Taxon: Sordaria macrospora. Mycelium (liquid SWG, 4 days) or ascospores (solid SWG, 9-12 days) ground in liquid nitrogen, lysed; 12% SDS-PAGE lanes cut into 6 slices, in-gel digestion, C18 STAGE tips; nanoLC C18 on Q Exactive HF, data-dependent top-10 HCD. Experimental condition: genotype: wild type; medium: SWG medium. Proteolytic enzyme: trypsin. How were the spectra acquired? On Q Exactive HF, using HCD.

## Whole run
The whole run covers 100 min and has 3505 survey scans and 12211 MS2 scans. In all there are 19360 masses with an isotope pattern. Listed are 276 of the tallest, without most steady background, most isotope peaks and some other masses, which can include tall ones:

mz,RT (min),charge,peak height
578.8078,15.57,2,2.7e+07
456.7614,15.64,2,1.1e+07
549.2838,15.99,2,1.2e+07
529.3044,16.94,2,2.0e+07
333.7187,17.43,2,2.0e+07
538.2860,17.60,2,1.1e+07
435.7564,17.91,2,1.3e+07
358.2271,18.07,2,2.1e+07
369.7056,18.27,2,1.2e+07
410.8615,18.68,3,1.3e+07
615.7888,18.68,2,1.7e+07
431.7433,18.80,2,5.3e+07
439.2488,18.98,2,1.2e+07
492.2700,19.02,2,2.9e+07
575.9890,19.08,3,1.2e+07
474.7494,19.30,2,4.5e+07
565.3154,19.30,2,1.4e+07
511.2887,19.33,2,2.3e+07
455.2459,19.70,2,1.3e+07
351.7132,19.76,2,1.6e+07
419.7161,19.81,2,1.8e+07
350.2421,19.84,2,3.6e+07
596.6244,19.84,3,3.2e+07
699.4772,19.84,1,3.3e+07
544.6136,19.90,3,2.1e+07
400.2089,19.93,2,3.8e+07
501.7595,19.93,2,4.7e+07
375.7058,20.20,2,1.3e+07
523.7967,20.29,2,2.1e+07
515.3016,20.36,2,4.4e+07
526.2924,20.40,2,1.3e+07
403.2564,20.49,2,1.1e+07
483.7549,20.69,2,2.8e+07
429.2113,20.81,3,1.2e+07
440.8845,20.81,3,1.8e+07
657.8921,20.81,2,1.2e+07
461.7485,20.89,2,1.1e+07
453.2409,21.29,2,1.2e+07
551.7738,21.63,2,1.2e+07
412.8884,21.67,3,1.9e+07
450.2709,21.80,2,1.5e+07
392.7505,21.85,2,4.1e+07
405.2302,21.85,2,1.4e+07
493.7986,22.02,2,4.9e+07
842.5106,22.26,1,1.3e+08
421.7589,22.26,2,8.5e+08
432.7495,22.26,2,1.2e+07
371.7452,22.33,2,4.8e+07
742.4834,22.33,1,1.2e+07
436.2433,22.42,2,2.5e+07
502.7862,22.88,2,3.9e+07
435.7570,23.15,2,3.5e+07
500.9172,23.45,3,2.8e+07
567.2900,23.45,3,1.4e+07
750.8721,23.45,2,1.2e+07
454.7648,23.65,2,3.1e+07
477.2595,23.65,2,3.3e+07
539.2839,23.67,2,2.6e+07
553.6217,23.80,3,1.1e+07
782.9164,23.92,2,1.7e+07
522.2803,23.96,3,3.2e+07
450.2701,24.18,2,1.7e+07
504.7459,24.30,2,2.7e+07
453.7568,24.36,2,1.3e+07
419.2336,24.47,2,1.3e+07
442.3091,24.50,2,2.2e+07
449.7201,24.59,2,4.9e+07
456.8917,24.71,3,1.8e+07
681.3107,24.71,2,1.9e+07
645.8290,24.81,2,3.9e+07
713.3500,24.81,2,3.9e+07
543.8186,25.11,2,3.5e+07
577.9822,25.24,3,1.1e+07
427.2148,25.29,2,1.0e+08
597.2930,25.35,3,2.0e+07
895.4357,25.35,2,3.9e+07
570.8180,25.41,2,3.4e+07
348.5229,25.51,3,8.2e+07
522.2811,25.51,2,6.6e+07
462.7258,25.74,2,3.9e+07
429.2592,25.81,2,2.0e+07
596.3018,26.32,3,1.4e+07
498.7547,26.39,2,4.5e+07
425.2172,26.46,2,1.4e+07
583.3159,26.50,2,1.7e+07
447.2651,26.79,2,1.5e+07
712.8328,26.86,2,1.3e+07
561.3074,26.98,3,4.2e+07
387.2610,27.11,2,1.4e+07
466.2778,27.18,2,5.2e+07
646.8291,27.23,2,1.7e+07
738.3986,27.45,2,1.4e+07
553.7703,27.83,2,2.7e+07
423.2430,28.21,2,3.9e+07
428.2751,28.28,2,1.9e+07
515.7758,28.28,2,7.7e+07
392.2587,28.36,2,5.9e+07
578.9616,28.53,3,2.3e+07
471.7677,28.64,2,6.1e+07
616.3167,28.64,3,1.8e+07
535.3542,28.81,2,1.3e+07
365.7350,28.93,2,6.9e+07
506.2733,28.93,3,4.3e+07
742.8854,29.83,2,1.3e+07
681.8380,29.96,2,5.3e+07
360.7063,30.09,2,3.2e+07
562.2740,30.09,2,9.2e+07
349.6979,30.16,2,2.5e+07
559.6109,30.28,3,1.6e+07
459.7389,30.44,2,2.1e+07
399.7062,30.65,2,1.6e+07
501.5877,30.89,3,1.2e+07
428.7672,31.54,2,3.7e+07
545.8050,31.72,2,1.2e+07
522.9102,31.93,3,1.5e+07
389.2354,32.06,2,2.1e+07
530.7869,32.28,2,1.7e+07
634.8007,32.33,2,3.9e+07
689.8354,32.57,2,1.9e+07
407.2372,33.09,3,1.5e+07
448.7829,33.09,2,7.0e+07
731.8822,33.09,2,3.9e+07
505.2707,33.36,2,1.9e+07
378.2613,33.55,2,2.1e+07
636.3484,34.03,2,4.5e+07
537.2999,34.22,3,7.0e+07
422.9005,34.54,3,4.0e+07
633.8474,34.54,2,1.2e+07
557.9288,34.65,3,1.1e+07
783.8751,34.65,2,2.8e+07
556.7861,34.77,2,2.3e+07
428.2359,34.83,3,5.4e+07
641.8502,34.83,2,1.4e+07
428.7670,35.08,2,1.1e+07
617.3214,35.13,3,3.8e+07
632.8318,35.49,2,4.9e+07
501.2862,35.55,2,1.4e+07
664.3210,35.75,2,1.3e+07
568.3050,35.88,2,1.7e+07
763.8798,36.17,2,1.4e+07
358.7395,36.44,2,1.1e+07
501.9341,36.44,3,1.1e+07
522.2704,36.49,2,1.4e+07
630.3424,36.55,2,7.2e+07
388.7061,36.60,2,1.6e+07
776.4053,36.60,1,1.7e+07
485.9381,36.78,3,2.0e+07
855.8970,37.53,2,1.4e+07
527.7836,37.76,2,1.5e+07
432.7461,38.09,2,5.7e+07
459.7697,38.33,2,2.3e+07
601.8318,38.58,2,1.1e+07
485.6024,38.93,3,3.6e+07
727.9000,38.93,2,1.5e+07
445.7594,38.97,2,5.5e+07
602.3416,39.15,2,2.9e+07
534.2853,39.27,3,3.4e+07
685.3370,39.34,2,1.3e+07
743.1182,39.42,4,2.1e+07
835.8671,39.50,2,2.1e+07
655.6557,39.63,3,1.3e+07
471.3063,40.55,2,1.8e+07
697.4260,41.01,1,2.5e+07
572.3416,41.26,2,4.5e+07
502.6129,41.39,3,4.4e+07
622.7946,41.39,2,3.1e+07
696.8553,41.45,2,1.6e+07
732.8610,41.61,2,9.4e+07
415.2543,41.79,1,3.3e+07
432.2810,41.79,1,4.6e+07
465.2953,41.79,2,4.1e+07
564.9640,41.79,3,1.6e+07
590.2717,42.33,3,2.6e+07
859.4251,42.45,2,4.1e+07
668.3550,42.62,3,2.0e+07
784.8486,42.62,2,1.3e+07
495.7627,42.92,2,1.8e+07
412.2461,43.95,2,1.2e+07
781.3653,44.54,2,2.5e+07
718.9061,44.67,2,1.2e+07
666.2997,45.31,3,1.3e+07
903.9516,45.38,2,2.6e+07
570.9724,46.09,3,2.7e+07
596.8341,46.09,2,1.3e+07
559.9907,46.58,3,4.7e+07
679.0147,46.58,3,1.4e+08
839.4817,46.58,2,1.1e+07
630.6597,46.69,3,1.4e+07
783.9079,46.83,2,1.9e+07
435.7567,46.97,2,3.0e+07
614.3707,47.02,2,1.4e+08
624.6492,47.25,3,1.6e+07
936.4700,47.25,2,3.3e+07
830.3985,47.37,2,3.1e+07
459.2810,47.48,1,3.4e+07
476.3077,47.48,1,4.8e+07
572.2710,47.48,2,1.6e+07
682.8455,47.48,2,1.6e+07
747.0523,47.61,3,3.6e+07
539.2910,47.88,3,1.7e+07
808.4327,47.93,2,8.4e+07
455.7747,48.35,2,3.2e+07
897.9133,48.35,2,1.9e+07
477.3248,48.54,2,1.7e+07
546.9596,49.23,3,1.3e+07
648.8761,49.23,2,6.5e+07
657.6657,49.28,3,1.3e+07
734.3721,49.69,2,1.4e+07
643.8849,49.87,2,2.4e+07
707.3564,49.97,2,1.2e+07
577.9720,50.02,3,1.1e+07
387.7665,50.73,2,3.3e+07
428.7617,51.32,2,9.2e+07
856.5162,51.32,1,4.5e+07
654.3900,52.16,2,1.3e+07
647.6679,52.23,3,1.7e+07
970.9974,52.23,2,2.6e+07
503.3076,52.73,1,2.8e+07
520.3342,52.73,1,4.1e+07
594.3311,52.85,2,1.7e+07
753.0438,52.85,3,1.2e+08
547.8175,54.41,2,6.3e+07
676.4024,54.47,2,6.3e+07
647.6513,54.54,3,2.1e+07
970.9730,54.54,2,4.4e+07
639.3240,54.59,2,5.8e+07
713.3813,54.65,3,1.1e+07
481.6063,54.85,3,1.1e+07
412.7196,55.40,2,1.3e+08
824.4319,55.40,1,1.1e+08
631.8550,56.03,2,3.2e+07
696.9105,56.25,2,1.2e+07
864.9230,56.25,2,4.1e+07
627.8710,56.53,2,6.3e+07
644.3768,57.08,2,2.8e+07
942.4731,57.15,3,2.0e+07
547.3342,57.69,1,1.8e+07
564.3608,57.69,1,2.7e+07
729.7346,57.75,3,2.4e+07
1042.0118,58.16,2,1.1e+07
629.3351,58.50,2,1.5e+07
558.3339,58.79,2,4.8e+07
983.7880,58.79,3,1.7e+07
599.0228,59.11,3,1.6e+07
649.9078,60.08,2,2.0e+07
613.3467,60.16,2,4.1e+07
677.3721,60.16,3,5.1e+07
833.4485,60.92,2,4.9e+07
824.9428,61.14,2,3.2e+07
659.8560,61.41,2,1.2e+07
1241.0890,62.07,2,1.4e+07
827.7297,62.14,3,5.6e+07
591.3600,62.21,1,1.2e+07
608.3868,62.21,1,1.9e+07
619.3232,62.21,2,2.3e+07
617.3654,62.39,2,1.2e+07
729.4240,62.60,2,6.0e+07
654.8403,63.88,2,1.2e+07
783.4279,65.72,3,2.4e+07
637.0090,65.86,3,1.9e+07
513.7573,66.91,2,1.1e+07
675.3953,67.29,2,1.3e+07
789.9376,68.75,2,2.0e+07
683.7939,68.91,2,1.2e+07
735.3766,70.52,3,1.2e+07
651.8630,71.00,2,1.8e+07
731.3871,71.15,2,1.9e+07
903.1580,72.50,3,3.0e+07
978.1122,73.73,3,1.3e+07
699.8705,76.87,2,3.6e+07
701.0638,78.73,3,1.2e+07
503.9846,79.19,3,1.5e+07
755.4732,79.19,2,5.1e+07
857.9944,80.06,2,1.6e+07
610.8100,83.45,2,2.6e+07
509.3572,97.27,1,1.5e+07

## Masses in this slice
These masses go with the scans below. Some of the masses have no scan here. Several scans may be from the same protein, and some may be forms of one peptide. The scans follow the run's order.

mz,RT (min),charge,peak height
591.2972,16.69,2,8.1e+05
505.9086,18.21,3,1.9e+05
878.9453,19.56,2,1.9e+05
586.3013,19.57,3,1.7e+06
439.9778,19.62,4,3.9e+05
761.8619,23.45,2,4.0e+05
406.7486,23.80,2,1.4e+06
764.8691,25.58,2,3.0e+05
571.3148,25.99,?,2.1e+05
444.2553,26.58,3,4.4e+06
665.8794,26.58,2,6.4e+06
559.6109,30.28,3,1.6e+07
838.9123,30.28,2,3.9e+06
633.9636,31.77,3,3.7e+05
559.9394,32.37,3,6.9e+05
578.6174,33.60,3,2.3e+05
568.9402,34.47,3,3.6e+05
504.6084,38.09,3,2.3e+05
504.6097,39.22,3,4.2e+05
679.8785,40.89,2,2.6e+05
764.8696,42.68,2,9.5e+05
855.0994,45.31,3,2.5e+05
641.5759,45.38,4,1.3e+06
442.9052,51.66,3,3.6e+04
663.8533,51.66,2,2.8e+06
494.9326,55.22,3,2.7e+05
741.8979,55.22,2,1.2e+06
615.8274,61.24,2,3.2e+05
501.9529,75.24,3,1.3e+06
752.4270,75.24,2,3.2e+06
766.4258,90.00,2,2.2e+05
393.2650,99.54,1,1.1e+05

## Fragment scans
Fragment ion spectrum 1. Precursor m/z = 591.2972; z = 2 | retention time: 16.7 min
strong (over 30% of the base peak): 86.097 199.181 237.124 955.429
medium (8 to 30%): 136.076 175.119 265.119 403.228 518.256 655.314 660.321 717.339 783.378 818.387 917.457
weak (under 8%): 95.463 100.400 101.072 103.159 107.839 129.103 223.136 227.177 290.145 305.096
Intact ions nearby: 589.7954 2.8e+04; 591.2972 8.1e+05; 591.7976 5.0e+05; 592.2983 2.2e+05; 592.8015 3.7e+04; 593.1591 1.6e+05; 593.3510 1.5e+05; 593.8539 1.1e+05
Annotated peaks:
86.097  immonium L/I
101.072  immonium Q
175.119  y1
199.181  a2
227.177  b2
290.145  y2
403.228  y3
518.256  y4
655.314  y5
783.378  y6
955.429  y8
Proposed sequence: ILGDQHDIDR
Confidence: secure
Protein: Ribosomal protein (SMACR_06705, A0A8S8ZX73)

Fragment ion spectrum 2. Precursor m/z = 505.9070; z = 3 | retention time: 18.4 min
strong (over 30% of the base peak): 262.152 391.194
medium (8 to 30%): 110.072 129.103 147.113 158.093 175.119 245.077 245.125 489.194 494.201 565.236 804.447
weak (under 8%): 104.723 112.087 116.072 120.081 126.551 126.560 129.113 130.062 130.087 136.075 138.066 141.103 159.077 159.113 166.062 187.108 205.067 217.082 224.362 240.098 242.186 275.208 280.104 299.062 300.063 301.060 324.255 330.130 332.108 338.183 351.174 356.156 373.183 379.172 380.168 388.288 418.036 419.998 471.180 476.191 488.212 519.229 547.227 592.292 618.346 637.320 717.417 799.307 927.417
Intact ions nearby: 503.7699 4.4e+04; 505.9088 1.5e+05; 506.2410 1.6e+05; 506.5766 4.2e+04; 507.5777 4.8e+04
Annotated peaks:
110.072  immonium H
129.103  y1-H2O
130.087  y1-NH3
138.066  a1
147.113  y1
166.062  b1
275.208  y2
280.104  b3
330.130  int(VDD)
379.172  b4
388.288  y3
476.191  b5-H2O
494.201  b5
547.227  b6-H2O
565.236  b6
618.346  y5
717.417  y6
799.307  b8
804.447  y7
Proposed sequence: [Formyl]-HGGVDAM[Oxidation]SVDDLKK
Confidence: probable
Protein: Ribosomal protein (SMACR_06705, A0A8S8ZX73)

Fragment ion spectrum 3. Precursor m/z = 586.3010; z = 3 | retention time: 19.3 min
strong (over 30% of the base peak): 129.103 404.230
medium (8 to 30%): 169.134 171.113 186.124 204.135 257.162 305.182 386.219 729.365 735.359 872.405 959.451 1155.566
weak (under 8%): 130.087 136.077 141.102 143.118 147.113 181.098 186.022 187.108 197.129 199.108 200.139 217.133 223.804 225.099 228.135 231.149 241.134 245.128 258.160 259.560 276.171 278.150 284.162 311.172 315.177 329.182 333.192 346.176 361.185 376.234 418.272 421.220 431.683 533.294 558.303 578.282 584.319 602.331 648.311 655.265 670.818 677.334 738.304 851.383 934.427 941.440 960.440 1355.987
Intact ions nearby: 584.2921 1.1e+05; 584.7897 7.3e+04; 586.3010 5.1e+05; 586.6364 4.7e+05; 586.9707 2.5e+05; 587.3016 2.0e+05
Annotated peaks:
129.103  y1-H2O
130.087  y1-NH3
147.113  y1
186.124  y2-H2O
187.108  y2-NH3
204.135  y2
257.162  b3
284.162  int(PVS)
305.182  y3
333.192  int(GKF)
346.176  int(FPT)
376.234  a4
386.219  b4-H2O
404.230  b4
418.272  y4
421.220  int(PVSH)
533.294  y5
578.282  y11 2+
584.319  b6-H2O
602.331  b6
648.311  y6
677.334  y13 2+
735.359  y7
872.405  y8
941.440  y9-H2O
959.451  y9
1155.566  y11
Proposed sequence: AGKFPTPVSHSDDLTGK
Confidence: secure
Protein: Ribosomal protein (SMACR_06705, A0A8S8ZX73)

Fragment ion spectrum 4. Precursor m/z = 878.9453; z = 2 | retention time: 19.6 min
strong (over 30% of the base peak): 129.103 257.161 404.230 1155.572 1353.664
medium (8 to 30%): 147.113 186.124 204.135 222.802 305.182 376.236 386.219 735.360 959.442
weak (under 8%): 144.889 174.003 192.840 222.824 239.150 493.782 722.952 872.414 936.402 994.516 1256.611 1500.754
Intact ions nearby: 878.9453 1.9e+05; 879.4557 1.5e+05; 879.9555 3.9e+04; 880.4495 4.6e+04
Same neutral mass as scan 3, in a different charge state and at about the same time. Shared peaks include scan 3's b4, y1, y2, y3, y7, y8, y9 and y11.
Annotated peaks:
129.103  y1-H2O
147.113  y1
186.124  y2-H2O
204.135  y2
239.150  b3-H2O
257.161  b3
305.182  y3
376.236  a4
386.219  b4-H2O
404.230  b4
735.360  y7
872.414  y8
959.442  y9
1155.572  y11
1256.611  y12
1353.664  y13
1500.754  y14
Proposed sequence: AGKFPTPVSHSDDLTGK
Confidence: secure
Protein: Ribosomal protein (SMACR_06705, A0A8S8ZX73)

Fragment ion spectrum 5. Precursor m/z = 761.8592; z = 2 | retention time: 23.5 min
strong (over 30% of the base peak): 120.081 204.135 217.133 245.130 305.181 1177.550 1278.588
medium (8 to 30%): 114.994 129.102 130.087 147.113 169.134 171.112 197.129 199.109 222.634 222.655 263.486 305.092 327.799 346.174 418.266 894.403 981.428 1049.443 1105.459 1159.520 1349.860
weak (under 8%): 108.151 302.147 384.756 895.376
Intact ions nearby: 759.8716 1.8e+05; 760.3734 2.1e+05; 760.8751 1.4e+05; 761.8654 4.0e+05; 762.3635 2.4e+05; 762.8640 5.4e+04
Relative to scan 4, this peptide measures about 234.17 Da lighter. Recurring here: scan 4's y1, y2 and y3.
Annotated peaks:
120.081  immonium F
129.102  y1-H2O
130.087  y1-NH3
147.113  y1
169.134  int(PV-CO)
171.112  int(PT-CO)
197.129  int(PV)
199.109  int(PT)
204.135  y2
217.133  a2
245.130  b2
305.181  y3
346.174  b3
418.266  y4
894.403  y8
981.428  y9
1105.459  b10
1177.550  y11
1278.588  y12
Proposed sequence: FPTPVSHSDDLTGK + a sodium ion in place of a proton (+21.982 Da) (site open)
Confidence: probable
Protein: Ribosomal protein (SMACR_06705, A0A8S8ZX73)

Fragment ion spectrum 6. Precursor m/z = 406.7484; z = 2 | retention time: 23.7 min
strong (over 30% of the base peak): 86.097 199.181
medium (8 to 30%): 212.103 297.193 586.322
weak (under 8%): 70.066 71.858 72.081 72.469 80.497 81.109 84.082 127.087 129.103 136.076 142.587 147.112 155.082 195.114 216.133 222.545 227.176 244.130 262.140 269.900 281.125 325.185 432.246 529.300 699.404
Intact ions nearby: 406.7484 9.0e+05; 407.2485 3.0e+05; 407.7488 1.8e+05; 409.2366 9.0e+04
Annotated peaks:
70.066  immonium P
84.082  immonium K-NH3
86.097  immonium L/I
127.087  int(GP-CO)
129.103  y1-H2O
147.112  y1
155.082  int(GP)
199.181  a2
212.103  int(GPG)
227.176  b2
244.130  y2-H2O
262.140  y2
325.185  int(LGPG)
432.246  y4
529.300  y5
586.322  y6
699.404  y7
Proposed sequence: LLGPGLS[Formyl]K
Confidence: probable
Protein: Ribosomal protein (SMACR_06705, A0A8S8ZX73)

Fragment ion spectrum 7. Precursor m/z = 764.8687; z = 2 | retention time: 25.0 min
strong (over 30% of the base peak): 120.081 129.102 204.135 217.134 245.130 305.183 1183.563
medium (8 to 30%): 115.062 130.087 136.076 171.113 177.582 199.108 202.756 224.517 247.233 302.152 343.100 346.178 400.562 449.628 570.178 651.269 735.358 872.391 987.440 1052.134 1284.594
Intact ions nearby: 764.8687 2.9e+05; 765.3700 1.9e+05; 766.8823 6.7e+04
Annotated peaks:
120.081  immonium F
129.102  y1-H2O
130.087  y1-NH3
171.113  int(PT-CO)
199.108  int(PT)
204.135  y2
217.134  a2
245.130  b2
305.183  y3
346.178  b3
735.358  y7
987.440  y9
1183.563  y11
Proposed sequence: FPTPVS[Formyl]HSDDLTGK
Confidence: outside chance
Protein: Ribosomal protein (SMACR_06705, A0A8S8ZX73), if the peptide is right

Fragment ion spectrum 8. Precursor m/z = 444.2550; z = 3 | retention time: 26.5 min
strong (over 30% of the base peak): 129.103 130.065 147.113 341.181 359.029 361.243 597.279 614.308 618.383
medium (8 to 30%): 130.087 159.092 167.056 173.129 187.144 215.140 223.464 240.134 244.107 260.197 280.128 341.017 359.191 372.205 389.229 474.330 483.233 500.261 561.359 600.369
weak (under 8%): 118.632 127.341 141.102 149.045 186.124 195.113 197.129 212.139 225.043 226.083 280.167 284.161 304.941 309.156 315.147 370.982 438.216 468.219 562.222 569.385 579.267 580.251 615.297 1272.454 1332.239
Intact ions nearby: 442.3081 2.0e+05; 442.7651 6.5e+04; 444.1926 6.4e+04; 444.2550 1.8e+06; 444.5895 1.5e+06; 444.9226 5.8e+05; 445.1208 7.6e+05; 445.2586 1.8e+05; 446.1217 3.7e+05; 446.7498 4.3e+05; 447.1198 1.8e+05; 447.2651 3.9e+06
Annotated peaks:
129.103  y1-H2O
130.087  y1-NH3
147.113  y1
159.092  immonium W
186.124  b2
187.144  int(LT-CO)
197.129  int(LT-H2O)
215.140  int(LT)
244.107  int(GW)
260.197  y2
315.147  int(WQ)
359.191  int(GSLT)
361.243  y3
372.205  b3
474.330  y4
483.233  b4-NH3
500.261  b4
561.359  y5
597.279  b5-NH3
600.369  y6-H2O
614.308  b5
618.383  y6
Proposed sequence: KGWQNVGSLTIK
Confidence: secure
Protein: Ribosomal protein (SMACR_06705, A0A8S8ZX73)

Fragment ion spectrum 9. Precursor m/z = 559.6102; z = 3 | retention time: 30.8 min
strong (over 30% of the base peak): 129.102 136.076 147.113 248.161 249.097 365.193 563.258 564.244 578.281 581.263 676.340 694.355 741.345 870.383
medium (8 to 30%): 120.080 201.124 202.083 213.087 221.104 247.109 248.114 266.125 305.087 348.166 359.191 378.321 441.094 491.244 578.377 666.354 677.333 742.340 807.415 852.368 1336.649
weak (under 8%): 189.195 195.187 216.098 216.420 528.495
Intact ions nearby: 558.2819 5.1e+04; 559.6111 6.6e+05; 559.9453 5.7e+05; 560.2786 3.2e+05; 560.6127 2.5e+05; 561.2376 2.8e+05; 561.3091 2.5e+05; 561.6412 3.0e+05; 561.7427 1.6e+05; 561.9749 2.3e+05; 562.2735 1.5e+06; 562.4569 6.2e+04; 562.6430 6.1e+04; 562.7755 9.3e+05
Annotated peaks:
129.102  y1-H2O
136.076  immonium Y
147.113  y1
201.124  int(VT)
202.083  int(SN)
248.114  b2-H2O
248.161  y2
249.097  b2-NH3
266.125  b2
348.166  b3-NH3
359.191  y3-H2O
365.193  b3
491.244  y4
563.258  b5-H2O
564.244  b5-NH3
578.281  y5
581.263  b5
666.354  a6
676.340  b6-H2O
677.333  b6-NH3
694.355  b6
741.345  y6
852.368  y7-H2O
870.383  y7
Proposed sequence: QHVTDLLEYSNETK
Confidence: secure
Protein: Ribosomal protein (SMACR_06705, A0A8S8ZX73)

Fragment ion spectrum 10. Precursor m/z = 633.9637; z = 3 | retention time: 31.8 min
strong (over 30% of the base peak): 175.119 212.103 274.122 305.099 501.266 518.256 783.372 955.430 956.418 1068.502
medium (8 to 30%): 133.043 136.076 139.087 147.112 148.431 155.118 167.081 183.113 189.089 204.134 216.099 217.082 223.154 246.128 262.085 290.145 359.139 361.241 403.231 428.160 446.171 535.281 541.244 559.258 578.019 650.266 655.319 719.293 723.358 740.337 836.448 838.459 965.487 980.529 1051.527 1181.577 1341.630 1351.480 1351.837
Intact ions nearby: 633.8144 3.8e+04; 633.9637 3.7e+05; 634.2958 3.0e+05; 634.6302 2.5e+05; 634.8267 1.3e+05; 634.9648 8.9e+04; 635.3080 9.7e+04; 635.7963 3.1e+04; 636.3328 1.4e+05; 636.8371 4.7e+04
Relative to scan 1, the neutral mass is about 718.29 Da heavier. Recurring here: scan 1's y1, y2, y3, y4, y5, y6 and y8.
Annotated peaks:
133.043  immonium C(cam)
175.119  y1
212.103  b2
246.128  int(IC[Carbamidomethyl]-CO)
262.085  int(NM[Oxidation])
274.122  int(IC[Carbamidomethyl])
290.145  y2
359.139  b3
403.231  y3
428.160  b4-H2O
446.171  b4
518.256  y4
541.244  b5-H2O
559.258  b5
655.319  y5
719.293  b6
783.372  y6
955.430  y8
1068.502  y9
1181.577  y10
1341.630  y11
Proposed sequence: PNM[Oxidation]SIC[Carbamidomethyl]ILGDQHDIDR
Confidence: secure
Protein: Ribosomal protein (SMACR_06705, A0A8S8ZX73)

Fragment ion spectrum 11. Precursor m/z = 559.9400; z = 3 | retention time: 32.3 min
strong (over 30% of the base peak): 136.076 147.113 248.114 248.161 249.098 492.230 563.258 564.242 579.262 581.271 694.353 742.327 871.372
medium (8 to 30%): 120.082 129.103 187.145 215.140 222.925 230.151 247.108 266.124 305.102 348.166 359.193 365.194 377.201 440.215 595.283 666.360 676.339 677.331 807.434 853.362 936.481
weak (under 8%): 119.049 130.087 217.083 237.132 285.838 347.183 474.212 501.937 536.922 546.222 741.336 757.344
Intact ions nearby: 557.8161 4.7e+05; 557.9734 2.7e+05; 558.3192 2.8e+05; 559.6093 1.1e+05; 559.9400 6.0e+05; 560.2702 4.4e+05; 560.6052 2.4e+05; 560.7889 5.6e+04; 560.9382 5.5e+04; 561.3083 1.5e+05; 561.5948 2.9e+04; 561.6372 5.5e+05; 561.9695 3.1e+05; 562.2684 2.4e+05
Against scan 9, this peptide measures about 0.99 Da heavier. The peaks in common include scan 9's b2, b3, b5, b6, y1 and y2. Shifted by that mass: scan 9's y4 to 492.230, y5 to 579.262, y6 to 742.327, y7 to 871.372.
Annotated peaks:
129.103  y1-H2O
130.087  y1-NH3
136.076  immonium Y
147.113  y1
217.083  int(TD)
230.151  y2-H2O
248.114  b2-H2O
248.161  y2
249.098  b2-NH3
266.124  b2
347.183  b3-H2O
348.166  b3-NH3
359.193  y3-H2O
365.194  b3
377.201  y3
492.230  y4
563.258  b5-H2O
564.242  b5-NH3
579.262  y5
581.271  b5
666.360  a6
676.339  b6-H2O
677.331  b6-NH3
694.353  b6
742.327  y6
757.344  b13-H2O 2+
807.434  b7
853.362  y7-H2O
871.372  y7
936.481  b8
Proposed sequence: QHVTDLLEYSN[Deamidated]ETK
Confidence: secure
Protein: Ribosomal protein (SMACR_06705, A0A8S8ZX73)

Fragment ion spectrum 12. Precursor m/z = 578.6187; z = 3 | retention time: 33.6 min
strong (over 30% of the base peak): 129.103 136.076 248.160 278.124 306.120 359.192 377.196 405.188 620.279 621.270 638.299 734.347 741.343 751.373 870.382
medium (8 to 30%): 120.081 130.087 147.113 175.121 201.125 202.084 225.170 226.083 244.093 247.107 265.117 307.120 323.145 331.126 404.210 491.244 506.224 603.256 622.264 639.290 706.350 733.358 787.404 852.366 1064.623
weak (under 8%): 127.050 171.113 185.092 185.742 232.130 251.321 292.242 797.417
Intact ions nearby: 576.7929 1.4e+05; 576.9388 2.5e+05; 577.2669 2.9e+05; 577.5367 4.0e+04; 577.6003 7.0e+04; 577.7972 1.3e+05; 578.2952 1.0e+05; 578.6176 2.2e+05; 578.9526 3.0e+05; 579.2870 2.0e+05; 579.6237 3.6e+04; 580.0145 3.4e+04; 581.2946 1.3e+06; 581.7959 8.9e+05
Compared with scan 9, this peptide measures about 57.03 Da heavier. Recurring here: scan 9's y1, y2, y4, y6 and y7. Shifted by that mass: that scan's b2 to 323.145, b6 to 751.373.
Annotated peaks:
129.103  y1-H2O
130.087  y1-NH3
136.076  immonium Y
147.113  y1
201.125  int(VT)
202.084  int(SN)
226.083  int(NE-H2O)
244.093  int(NE)
248.160  y2
306.120  b2-NH3
323.145  b2
331.126  int(SNE)
359.192  y3-H2O
404.210  b3-H2O
405.188  b3-NH3
491.244  y4
620.279  b5-H2O
621.270  b5-NH3
706.350  y12 2+
733.358  b6-H2O
734.347  b6-NH3
741.343  y6
751.373  b6
852.366  y7-H2O
870.382  y7
Proposed sequence: QH[Carbamidomethyl]VTDLLEYSNETK
Confidence: favoured
Runners-up: [Carbamidomethyl]-QHVTDLLEYSNETK, outside chance
Positional isomers that this scan does not fully resolve.
Protein: Ribosomal protein (SMACR_06705, A0A8S8ZX73), if the peptide is right

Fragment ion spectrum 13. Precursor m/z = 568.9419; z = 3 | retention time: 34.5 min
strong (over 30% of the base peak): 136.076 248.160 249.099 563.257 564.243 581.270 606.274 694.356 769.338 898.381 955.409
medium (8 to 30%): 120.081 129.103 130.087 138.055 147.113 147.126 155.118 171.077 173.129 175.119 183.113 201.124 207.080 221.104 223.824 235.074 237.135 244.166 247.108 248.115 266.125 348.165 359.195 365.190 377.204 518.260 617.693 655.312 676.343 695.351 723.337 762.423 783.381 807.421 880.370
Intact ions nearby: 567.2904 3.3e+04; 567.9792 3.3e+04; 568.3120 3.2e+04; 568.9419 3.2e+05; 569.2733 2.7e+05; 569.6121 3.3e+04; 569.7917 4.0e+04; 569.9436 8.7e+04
Against scan 9, this peptide measures about 28.00 Da heavier. Recurring here: scan 9's b2, b3, b5, b6, y1 and y2. Shifted by that mass: scan 9's y5 to 606.274, y6 to 769.338, y7 to 898.381.
Annotated peaks:
129.103  y1-H2O
130.087  y1-NH3
136.076  immonium Y
147.113  y1
173.129  int(VT-CO)
183.113  int(VT-H2O)
201.124  int(VT)
237.135  int(HV)
248.115  b2-H2O
248.160  y2
249.099  b2-NH3
266.125  b2
348.165  b3-NH3
359.195  y3-H2O
365.190  b3
377.204  y3
564.243  b5-NH3
581.270  b5
606.274  y5
676.343  b6-H2O
694.356  b6
769.338  y6
880.370  y7-H2O
898.381  y7
Proposed sequence: QHVTDLLEYS[Formyl]NETK
Confidence: probable
Protein: Ribosomal protein (SMACR_06705, A0A8S8ZX73)

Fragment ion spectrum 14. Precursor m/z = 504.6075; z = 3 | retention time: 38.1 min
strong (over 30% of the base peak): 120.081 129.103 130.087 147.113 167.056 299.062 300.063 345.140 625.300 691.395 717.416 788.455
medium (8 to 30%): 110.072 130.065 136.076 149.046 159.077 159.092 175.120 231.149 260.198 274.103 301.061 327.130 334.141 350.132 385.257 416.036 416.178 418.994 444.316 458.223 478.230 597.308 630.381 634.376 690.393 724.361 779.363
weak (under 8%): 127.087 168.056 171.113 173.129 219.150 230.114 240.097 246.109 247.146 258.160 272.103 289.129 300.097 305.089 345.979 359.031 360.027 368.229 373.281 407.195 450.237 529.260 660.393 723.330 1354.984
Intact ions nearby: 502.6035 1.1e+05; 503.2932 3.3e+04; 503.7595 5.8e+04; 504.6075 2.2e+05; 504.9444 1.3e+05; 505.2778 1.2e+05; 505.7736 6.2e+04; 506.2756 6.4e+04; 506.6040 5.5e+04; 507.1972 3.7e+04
Annotated peaks:
120.081  immonium F
129.103  y1-H2O
130.087  y1-NH3
136.076  immonium Y
147.113  y1
260.198  y2
327.130  int(ASE[Carbamidomethyl]-H2O)
334.141  int(DAF)
345.140  int(ASE[Carbamidomethyl])
373.281  y3
407.195  b3
416.178  int(ASE[Carbamidomethyl]A)
444.316  y4
450.237  a4
458.223  int(SE[Carbamidomethyl]AL)
478.230  b4
597.308  a5
625.300  b5
630.381  y5
717.416  y6
724.361  b6
788.455  y7
Proposed sequence: KYDAFVASE[Carbamidomethyl]ALIK
Confidence: probable
Protein: Ribosomal protein (SMACR_06705, A0A8S8ZX73)

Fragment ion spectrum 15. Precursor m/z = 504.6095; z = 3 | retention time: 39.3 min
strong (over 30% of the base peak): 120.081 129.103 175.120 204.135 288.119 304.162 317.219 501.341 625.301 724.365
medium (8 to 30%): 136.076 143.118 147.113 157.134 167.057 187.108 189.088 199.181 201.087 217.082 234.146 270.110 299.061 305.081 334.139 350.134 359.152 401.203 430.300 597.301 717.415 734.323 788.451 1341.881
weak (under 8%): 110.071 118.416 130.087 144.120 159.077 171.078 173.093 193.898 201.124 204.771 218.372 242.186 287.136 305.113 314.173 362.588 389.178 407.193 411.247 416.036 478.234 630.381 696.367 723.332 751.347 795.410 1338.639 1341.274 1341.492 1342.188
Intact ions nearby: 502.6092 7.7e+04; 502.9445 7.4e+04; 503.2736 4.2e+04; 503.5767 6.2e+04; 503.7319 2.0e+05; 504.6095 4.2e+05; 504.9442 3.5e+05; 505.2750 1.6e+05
Annotated peaks: nothing assigned
Proposed sequence: no reliable match

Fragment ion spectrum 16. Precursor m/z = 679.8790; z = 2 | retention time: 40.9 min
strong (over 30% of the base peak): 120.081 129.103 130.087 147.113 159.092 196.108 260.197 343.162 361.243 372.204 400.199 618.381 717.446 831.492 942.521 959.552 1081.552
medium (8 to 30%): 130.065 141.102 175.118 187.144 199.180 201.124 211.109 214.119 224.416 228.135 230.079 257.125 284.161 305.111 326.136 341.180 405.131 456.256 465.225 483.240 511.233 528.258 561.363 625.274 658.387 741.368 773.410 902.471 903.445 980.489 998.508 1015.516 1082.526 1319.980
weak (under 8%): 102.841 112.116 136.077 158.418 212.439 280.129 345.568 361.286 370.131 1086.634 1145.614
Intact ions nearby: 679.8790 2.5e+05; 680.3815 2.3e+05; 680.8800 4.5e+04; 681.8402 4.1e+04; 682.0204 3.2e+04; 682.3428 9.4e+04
Against scan 8, this peptide measures about 28.00 Da heavier. Shared peaks include that scan's y1, y2, y3, y5 and y6. Shifted by that mass: that scan's b2 to 214.119, b3 to 400.199, b4 to 528.258.
Annotated peaks:
129.103  a1
130.087  y1-NH3
147.113  y1
159.092  immonium W
196.108  b2-H2O
201.124  int(SL)
214.119  b2
260.197  y2
361.243  y3
372.204  a3
400.199  b3
511.233  b4-NH3
528.258  b4
561.363  y5
618.381  y6
625.274  b5-NH3
717.446  y7
741.368  b6
831.492  y8
942.521  y9-NH3
959.552  y9
980.489  b9-H2O
998.508  b9
1081.552  b10-H2O
1082.526  b10-NH3
1145.614  y10
Proposed sequence: [Formyl]-KGWQNVGSLTIK
Confidence: probable
Protein: Ribosomal protein (SMACR_06705, A0A8S8ZX73)

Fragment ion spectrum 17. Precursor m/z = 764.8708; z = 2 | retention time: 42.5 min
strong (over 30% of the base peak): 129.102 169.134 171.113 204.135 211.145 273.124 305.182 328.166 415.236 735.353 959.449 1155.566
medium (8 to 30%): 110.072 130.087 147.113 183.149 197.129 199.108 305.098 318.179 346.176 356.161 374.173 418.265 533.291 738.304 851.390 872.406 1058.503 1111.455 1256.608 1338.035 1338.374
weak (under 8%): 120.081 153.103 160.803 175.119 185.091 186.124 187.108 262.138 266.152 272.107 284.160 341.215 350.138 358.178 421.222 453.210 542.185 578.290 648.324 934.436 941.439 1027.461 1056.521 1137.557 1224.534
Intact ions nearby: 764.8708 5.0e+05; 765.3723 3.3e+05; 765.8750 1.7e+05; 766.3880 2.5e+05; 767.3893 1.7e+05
Relative to scan 5, this peptide measures about 6.02 Da heavier. Recurring here: scan 5's y1, y2, y3 and y4.
Annotated peaks:
110.072  immonium H
120.081  immonium F
129.102  y1-H2O
130.087  y1-NH3
147.113  y1
169.134  int(PV-CO)
171.113  int(PT-CO)
186.124  y2-H2O
187.108  y2-NH3
197.129  int(PV)
199.108  int(PT)
204.135  y2
266.152  int(PVS-H2O)
273.124  b2
284.160  int(PVS)
305.182  y3
346.176  a3
356.161  b3-H2O
374.173  b3
418.265  y4
421.222  int(PVSH)
453.210  b4-H2O
533.291  y5
578.290  y11 2+
648.324  y6
735.353  y7
872.406  y8
941.439  y9-H2O
959.449  y9
1058.503  y10
1111.455  b10
1137.557  y11-H2O
1155.566  y11
1224.534  b11
1256.608  y12
Proposed sequence: [Formyl]-FPTPVSHSDDLTGK
Confidence: favoured
Protein: Ribosomal protein (SMACR_06705, A0A8S8ZX73), if the peptide is right

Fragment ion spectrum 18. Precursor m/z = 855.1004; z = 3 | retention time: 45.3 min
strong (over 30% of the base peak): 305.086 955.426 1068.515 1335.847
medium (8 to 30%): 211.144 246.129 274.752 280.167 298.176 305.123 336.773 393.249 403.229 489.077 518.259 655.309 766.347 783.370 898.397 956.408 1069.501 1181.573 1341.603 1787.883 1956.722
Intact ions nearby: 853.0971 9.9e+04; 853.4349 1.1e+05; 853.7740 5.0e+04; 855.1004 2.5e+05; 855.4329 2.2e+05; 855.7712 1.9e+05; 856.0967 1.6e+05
Relative to scan 10, the neutral mass is about 663.41 Da heavier. Shared peaks include that scan's y3, y4, y5, y6, y8, y9, y10 and y11.
Annotated peaks:
211.144  b2
280.167  b3-H2O
298.176  b3
393.249  b4-H2O
403.229  y3
518.259  y4
655.309  y5
766.347  y6-NH3
783.370  y6
898.397  y7
955.426  y8
1068.515  y9
1181.573  y10
1341.603  y11
Proposed sequence: LPSIPRPNM[Oxidation]SIC[Carbamidomethyl]ILGDQHDIDR
Confidence: secure
Protein: Ribosomal protein (SMACR_06705, A0A8S8ZX73)

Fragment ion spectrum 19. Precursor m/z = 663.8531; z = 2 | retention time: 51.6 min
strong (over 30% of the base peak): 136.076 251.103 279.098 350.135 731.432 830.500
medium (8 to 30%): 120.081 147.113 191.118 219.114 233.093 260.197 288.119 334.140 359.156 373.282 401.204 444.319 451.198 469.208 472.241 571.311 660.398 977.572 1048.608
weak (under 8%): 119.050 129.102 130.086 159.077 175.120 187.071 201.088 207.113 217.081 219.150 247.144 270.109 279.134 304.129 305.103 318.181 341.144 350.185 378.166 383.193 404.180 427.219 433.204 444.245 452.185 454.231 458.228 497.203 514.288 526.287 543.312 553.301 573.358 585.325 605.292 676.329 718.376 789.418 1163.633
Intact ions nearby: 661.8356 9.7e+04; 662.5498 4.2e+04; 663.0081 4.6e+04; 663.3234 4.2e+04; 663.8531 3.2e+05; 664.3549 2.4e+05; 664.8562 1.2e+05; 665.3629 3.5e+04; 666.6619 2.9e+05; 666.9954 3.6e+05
Against scan 14, this peptide measures about 185.11 Da lighter. Recurring here: scan 14's y1, y2, y3 and y4.
Annotated peaks:
120.081  immonium F
129.102  y1-H2O
130.086  y1-NH3
136.076  immonium Y
147.113  y1
159.077  int(AS)
187.071  int(DA)
191.118  int(AF-CO)
201.088  int(EA)
217.081  int(SE)
219.114  int(AF)
219.150  int(FV-CO)
247.144  int(FV)
251.103  a2
260.197  y2
270.109  int(ASE-H2O)
279.098  b2
288.119  int(ASE)
318.181  int(AFV)
334.140  int(DAF)
350.135  b3
359.156  int(ASEA)
373.282  y3
401.204  int(SEAL)
444.319  y4
469.208  a4
497.203  b4
573.358  y5
660.398  y6
731.432  y7
830.500  y8
977.572  y9
1048.608  y10
1163.633  y11
Proposed sequence: YDAFVASEALIK
Confidence: secure
Protein: Ribosomal protein (SMACR_06705, A0A8S8ZX73)

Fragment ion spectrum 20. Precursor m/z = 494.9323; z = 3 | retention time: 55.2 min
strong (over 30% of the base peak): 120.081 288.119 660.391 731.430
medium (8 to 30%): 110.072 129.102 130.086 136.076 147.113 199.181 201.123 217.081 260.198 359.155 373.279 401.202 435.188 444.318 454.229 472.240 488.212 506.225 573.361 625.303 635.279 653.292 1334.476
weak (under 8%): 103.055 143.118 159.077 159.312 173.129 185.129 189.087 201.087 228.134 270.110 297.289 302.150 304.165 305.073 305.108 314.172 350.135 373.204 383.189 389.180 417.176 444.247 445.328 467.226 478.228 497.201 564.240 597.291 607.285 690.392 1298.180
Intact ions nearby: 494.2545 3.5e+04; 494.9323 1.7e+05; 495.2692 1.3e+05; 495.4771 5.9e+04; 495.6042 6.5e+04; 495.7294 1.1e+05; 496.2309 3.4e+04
Compared with scan 14, the neutral mass is about 29.03 Da lighter. The peaks in common include that scan's y1, y2, y3 and y4.
Annotated peaks:
120.081  immonium F
129.102  a1
130.086  y1-NH3
136.076  immonium Y
147.113  y1
159.077  int(AS)
185.129  int(AL)
189.087  int(SE-CO)
201.087  int(EA)
217.081  int(SE)
260.198  y2
270.110  int(ASE-H2O)
288.119  int(ASE)
302.150  b2-H2O
314.172  int(EAL)
350.135  int(YDA)
359.155  int(ASEA)
373.279  y3
401.202  int(SEAL)
417.176  b3-H2O
435.188  b3
444.318  y4
478.228  a4
488.212  b4-H2O
497.201  int(YDAF)
506.225  b4
573.361  y5
635.279  b5-H2O
653.292  b5
660.391  y6
731.430  y7
Proposed sequence: [Formyl]-KYDAFVASEALIK
Confidence: probable
Protein: Ribosomal protein (SMACR_06705, A0A8S8ZX73)

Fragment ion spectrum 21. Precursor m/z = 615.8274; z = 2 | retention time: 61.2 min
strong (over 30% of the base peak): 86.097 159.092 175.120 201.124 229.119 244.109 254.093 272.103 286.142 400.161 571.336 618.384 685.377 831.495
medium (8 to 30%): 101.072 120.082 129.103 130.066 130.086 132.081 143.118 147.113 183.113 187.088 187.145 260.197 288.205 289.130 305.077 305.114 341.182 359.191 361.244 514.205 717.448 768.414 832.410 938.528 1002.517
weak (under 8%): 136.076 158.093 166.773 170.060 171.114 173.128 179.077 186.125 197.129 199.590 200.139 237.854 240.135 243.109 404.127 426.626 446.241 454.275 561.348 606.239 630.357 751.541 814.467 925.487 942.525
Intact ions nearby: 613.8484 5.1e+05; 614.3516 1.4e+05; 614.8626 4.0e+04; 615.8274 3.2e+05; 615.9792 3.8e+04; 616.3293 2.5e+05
Compared with scan 16, this peptide measures about 128.10 Da lighter. Recurring here: scan 16's y1, y2, y3, y6, y7 and y8. Shifted by that mass: that scan's b3 to 272.103 (b2 here), b4 to 400.161 (b3 here).
Annotated peaks:
86.097  immonium L/I
101.072  immonium Q
129.103  y1-H2O
130.086  y1-NH3
147.113  y1
159.092  immonium W
173.128  int(SL-CO)
183.113  int(SL-H2O)
201.124  int(SL)
243.109  int(QN)
244.109  a2
254.093  b2-H2O
260.197  y2
272.103  b2
359.191  int(GSLT)
361.244  y3
400.161  b3
514.205  b4
618.384  y6
717.448  y7
814.467  y8-NH3
831.495  y8
942.525  y9-NH3
Proposed sequence: [Formyl]-GWQNVGSLTIK
Confidence: probable
Protein: Ribosomal protein (SMACR_06705, A0A8S8ZX73)

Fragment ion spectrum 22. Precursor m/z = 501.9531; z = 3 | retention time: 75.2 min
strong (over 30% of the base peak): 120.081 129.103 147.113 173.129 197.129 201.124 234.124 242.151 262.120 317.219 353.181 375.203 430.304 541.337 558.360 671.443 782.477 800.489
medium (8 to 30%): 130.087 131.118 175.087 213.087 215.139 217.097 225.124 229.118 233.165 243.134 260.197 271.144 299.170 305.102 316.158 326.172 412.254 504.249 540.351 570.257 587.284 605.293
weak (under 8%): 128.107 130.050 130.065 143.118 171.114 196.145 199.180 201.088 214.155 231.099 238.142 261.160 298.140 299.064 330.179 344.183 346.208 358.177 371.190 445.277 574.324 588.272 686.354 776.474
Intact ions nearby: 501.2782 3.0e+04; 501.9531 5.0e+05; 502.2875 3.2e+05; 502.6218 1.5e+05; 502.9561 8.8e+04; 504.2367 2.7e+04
Annotated peaks:
120.081  immonium F
129.103  y1-H2O
130.087  y1-NH3
143.118  int(IG-CO)
147.113  y1
171.114  int(IG)
173.129  int(TV-CO)
201.124  int(TV)
213.087  int(ET-H2O)
214.155  int(LQ-CO)
215.139  int(LE-CO)
225.124  int(LE-H2O)
229.118  int(VE)
231.099  int(ET)
233.165  int(FL-CO)
234.124  a2
242.151  int(LQ)
243.134  int(LE)
260.197  y2
261.160  int(FL)
262.120  b2
299.170  int(QIG)
317.219  y3
326.172  int(LET-H2O)
344.183  int(LET)
353.181  int(ELQ-H2O)
358.177  b3-NH3
371.190  int(ELQ)
375.203  b3
412.254  int(LQIG)
430.304  y4
504.249  b4
541.337  y5-NH3
558.360  y5
587.284  b5-H2O
588.272  b5-NH3
605.293  b5
671.443  y6
686.354  b6-H2O
782.477  y7-H2O
800.489  y7
Proposed sequence: NFLETVELQIGLK
Confidence: secure
Protein: Ribosomal protein (SMACR_06705, A0A8S8ZX73)

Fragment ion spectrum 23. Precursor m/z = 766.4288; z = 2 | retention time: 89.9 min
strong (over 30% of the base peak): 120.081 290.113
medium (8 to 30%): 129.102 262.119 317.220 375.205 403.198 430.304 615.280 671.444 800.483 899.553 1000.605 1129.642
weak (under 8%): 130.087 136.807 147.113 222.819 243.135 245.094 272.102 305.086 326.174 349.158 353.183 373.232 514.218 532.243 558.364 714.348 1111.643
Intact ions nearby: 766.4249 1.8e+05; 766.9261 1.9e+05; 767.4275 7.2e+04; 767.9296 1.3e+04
Against scan 22, this peptide measures about 28.01 Da heavier. The peaks in common include that scan's y1, y3, y4, y5, y6 and y7. Shifted by that mass: that scan's b3 to 403.198, b4 to 532.243.
Annotated peaks:
120.081  immonium F
129.102  y1-H2O
130.087  y1-NH3
147.113  y1
243.135  int(LE)
262.119  a2
272.102  b2-H2O
290.113  b2
317.220  y3
375.205  a3
403.198  b3
430.304  y4
532.243  b4
558.364  y5
615.280  b5-H2O
671.444  y6
714.348  b6-H2O
800.483  y7
899.553  y8
1000.605  y9
1111.643  y10-H2O
1129.642  y10
Proposed sequence: [Formyl]-NFLETVELQIGLK
Confidence: probable
Protein: Ribosomal protein (SMACR_06705, A0A8S8ZX73)

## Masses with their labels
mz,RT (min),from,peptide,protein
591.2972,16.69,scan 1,ILGDQHDIDR,Ribosomal protein (A0A8S8ZX73)
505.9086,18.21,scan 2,[Formyl]-HGGVDAM[Oxidation]SVDDLKK,Ribosomal protein (A0A8S8ZX73)
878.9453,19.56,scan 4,AGKFPTPVSHSDDLTGK,Ribosomal protein (A0A8S8ZX73)
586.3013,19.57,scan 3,AGKFPTPVSHSDDLTGK,Ribosomal protein (A0A8S8ZX73)
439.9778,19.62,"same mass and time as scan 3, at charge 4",AGKFPTPVSHSDDLTGK,Ribosomal protein (A0A8S8ZX73)
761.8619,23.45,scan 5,FPTPVSHSDDLTGK with a sodium ion in place of a proton (+21.982 Da); the site is not settled,Ribosomal protein (A0A8S8ZX73)
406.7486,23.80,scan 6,LLGPGLS[Formyl]K,Ribosomal protein (A0A8S8ZX73)
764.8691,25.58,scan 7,FPTPVS[Formyl]HSDDLTGK (only a guess),"Ribosomal protein (A0A8S8ZX73), if the peptide is right"
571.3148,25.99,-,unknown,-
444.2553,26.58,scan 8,KGWQNVGSLTIK,Ribosomal protein (A0A8S8ZX73)
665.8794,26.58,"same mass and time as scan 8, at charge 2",KGWQNVGSLTIK,Ribosomal protein (A0A8S8ZX73)
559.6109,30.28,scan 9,QHVTDLLEYSNETK,Ribosomal protein (A0A8S8ZX73)
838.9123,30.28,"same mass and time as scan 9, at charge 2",QHVTDLLEYSNETK,Ribosomal protein (A0A8S8ZX73)
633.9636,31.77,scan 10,PNM[Oxidation]SIC[Carbamidomethyl]ILGDQHDIDR,Ribosomal protein (A0A8S8ZX73)
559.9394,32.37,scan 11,QHVTDLLEYSN[Deamidated]ETK,Ribosomal protein (A0A8S8ZX73)
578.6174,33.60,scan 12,QH[Carbamidomethyl]VTDLLEYSNETK (uncertain),"Ribosomal protein (A0A8S8ZX73), if the peptide is right"
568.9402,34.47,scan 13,QHVTDLLEYS[Formyl]NETK,Ribosomal protein (A0A8S8ZX73)
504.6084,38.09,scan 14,KYDAFVASE[Carbamidomethyl]ALIK,Ribosomal protein (A0A8S8ZX73)
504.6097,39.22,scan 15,unknown,-
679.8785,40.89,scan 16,[Formyl]-KGWQNVGSLTIK,Ribosomal protein (A0A8S8ZX73)
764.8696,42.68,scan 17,[Formyl]-FPTPVSHSDDLTGK (uncertain),"Ribosomal protein (A0A8S8ZX73), if the peptide is right"
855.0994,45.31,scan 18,LPSIPRPNM[Oxidation]SIC[Carbamidomethyl]ILGDQHDIDR,Ribosomal protein (A0A8S8ZX73)
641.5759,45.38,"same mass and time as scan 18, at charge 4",LPSIPRPNM[Oxidation]SIC[Carbamidomethyl]ILGDQHDIDR,Ribosomal protein (A0A8S8ZX73)
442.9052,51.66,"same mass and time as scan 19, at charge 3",YDAFVASEALIK,Ribosomal protein (A0A8S8ZX73)
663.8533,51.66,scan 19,YDAFVASEALIK,Ribosomal protein (A0A8S8ZX73)
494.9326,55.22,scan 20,[Formyl]-KYDAFVASEALIK,Ribosomal protein (A0A8S8ZX73)
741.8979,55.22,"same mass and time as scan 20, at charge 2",[Formyl]-KYDAFVASEALIK,Ribosomal protein (A0A8S8ZX73)
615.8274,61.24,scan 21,[Formyl]-GWQNVGSLTIK,Ribosomal protein (A0A8S8ZX73)
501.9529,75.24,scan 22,NFLETVELQIGLK,Ribosomal protein (A0A8S8ZX73)
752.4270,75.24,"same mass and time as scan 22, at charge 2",NFLETVELQIGLK,Ribosomal protein (A0A8S8ZX73)
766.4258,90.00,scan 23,[Formyl]-NFLETVELQIGLK,Ribosomal protein (A0A8S8ZX73)
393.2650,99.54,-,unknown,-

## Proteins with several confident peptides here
- Scans 1, 2, 3, 4, 5, 6, 8, 9, 10, 11, 13, 14, 16, 18, 19, 20, 21, 22 and 23: 13 peptides of Ribosomal protein (SMACR_06705, A0A8S8ZX73). These scans cover residues 11-24, 27-39, 55-76, 79-92, 106-118, 123-147 and 196-207 of its 217 residues. Scans 7, 12 and 17 may belong here too.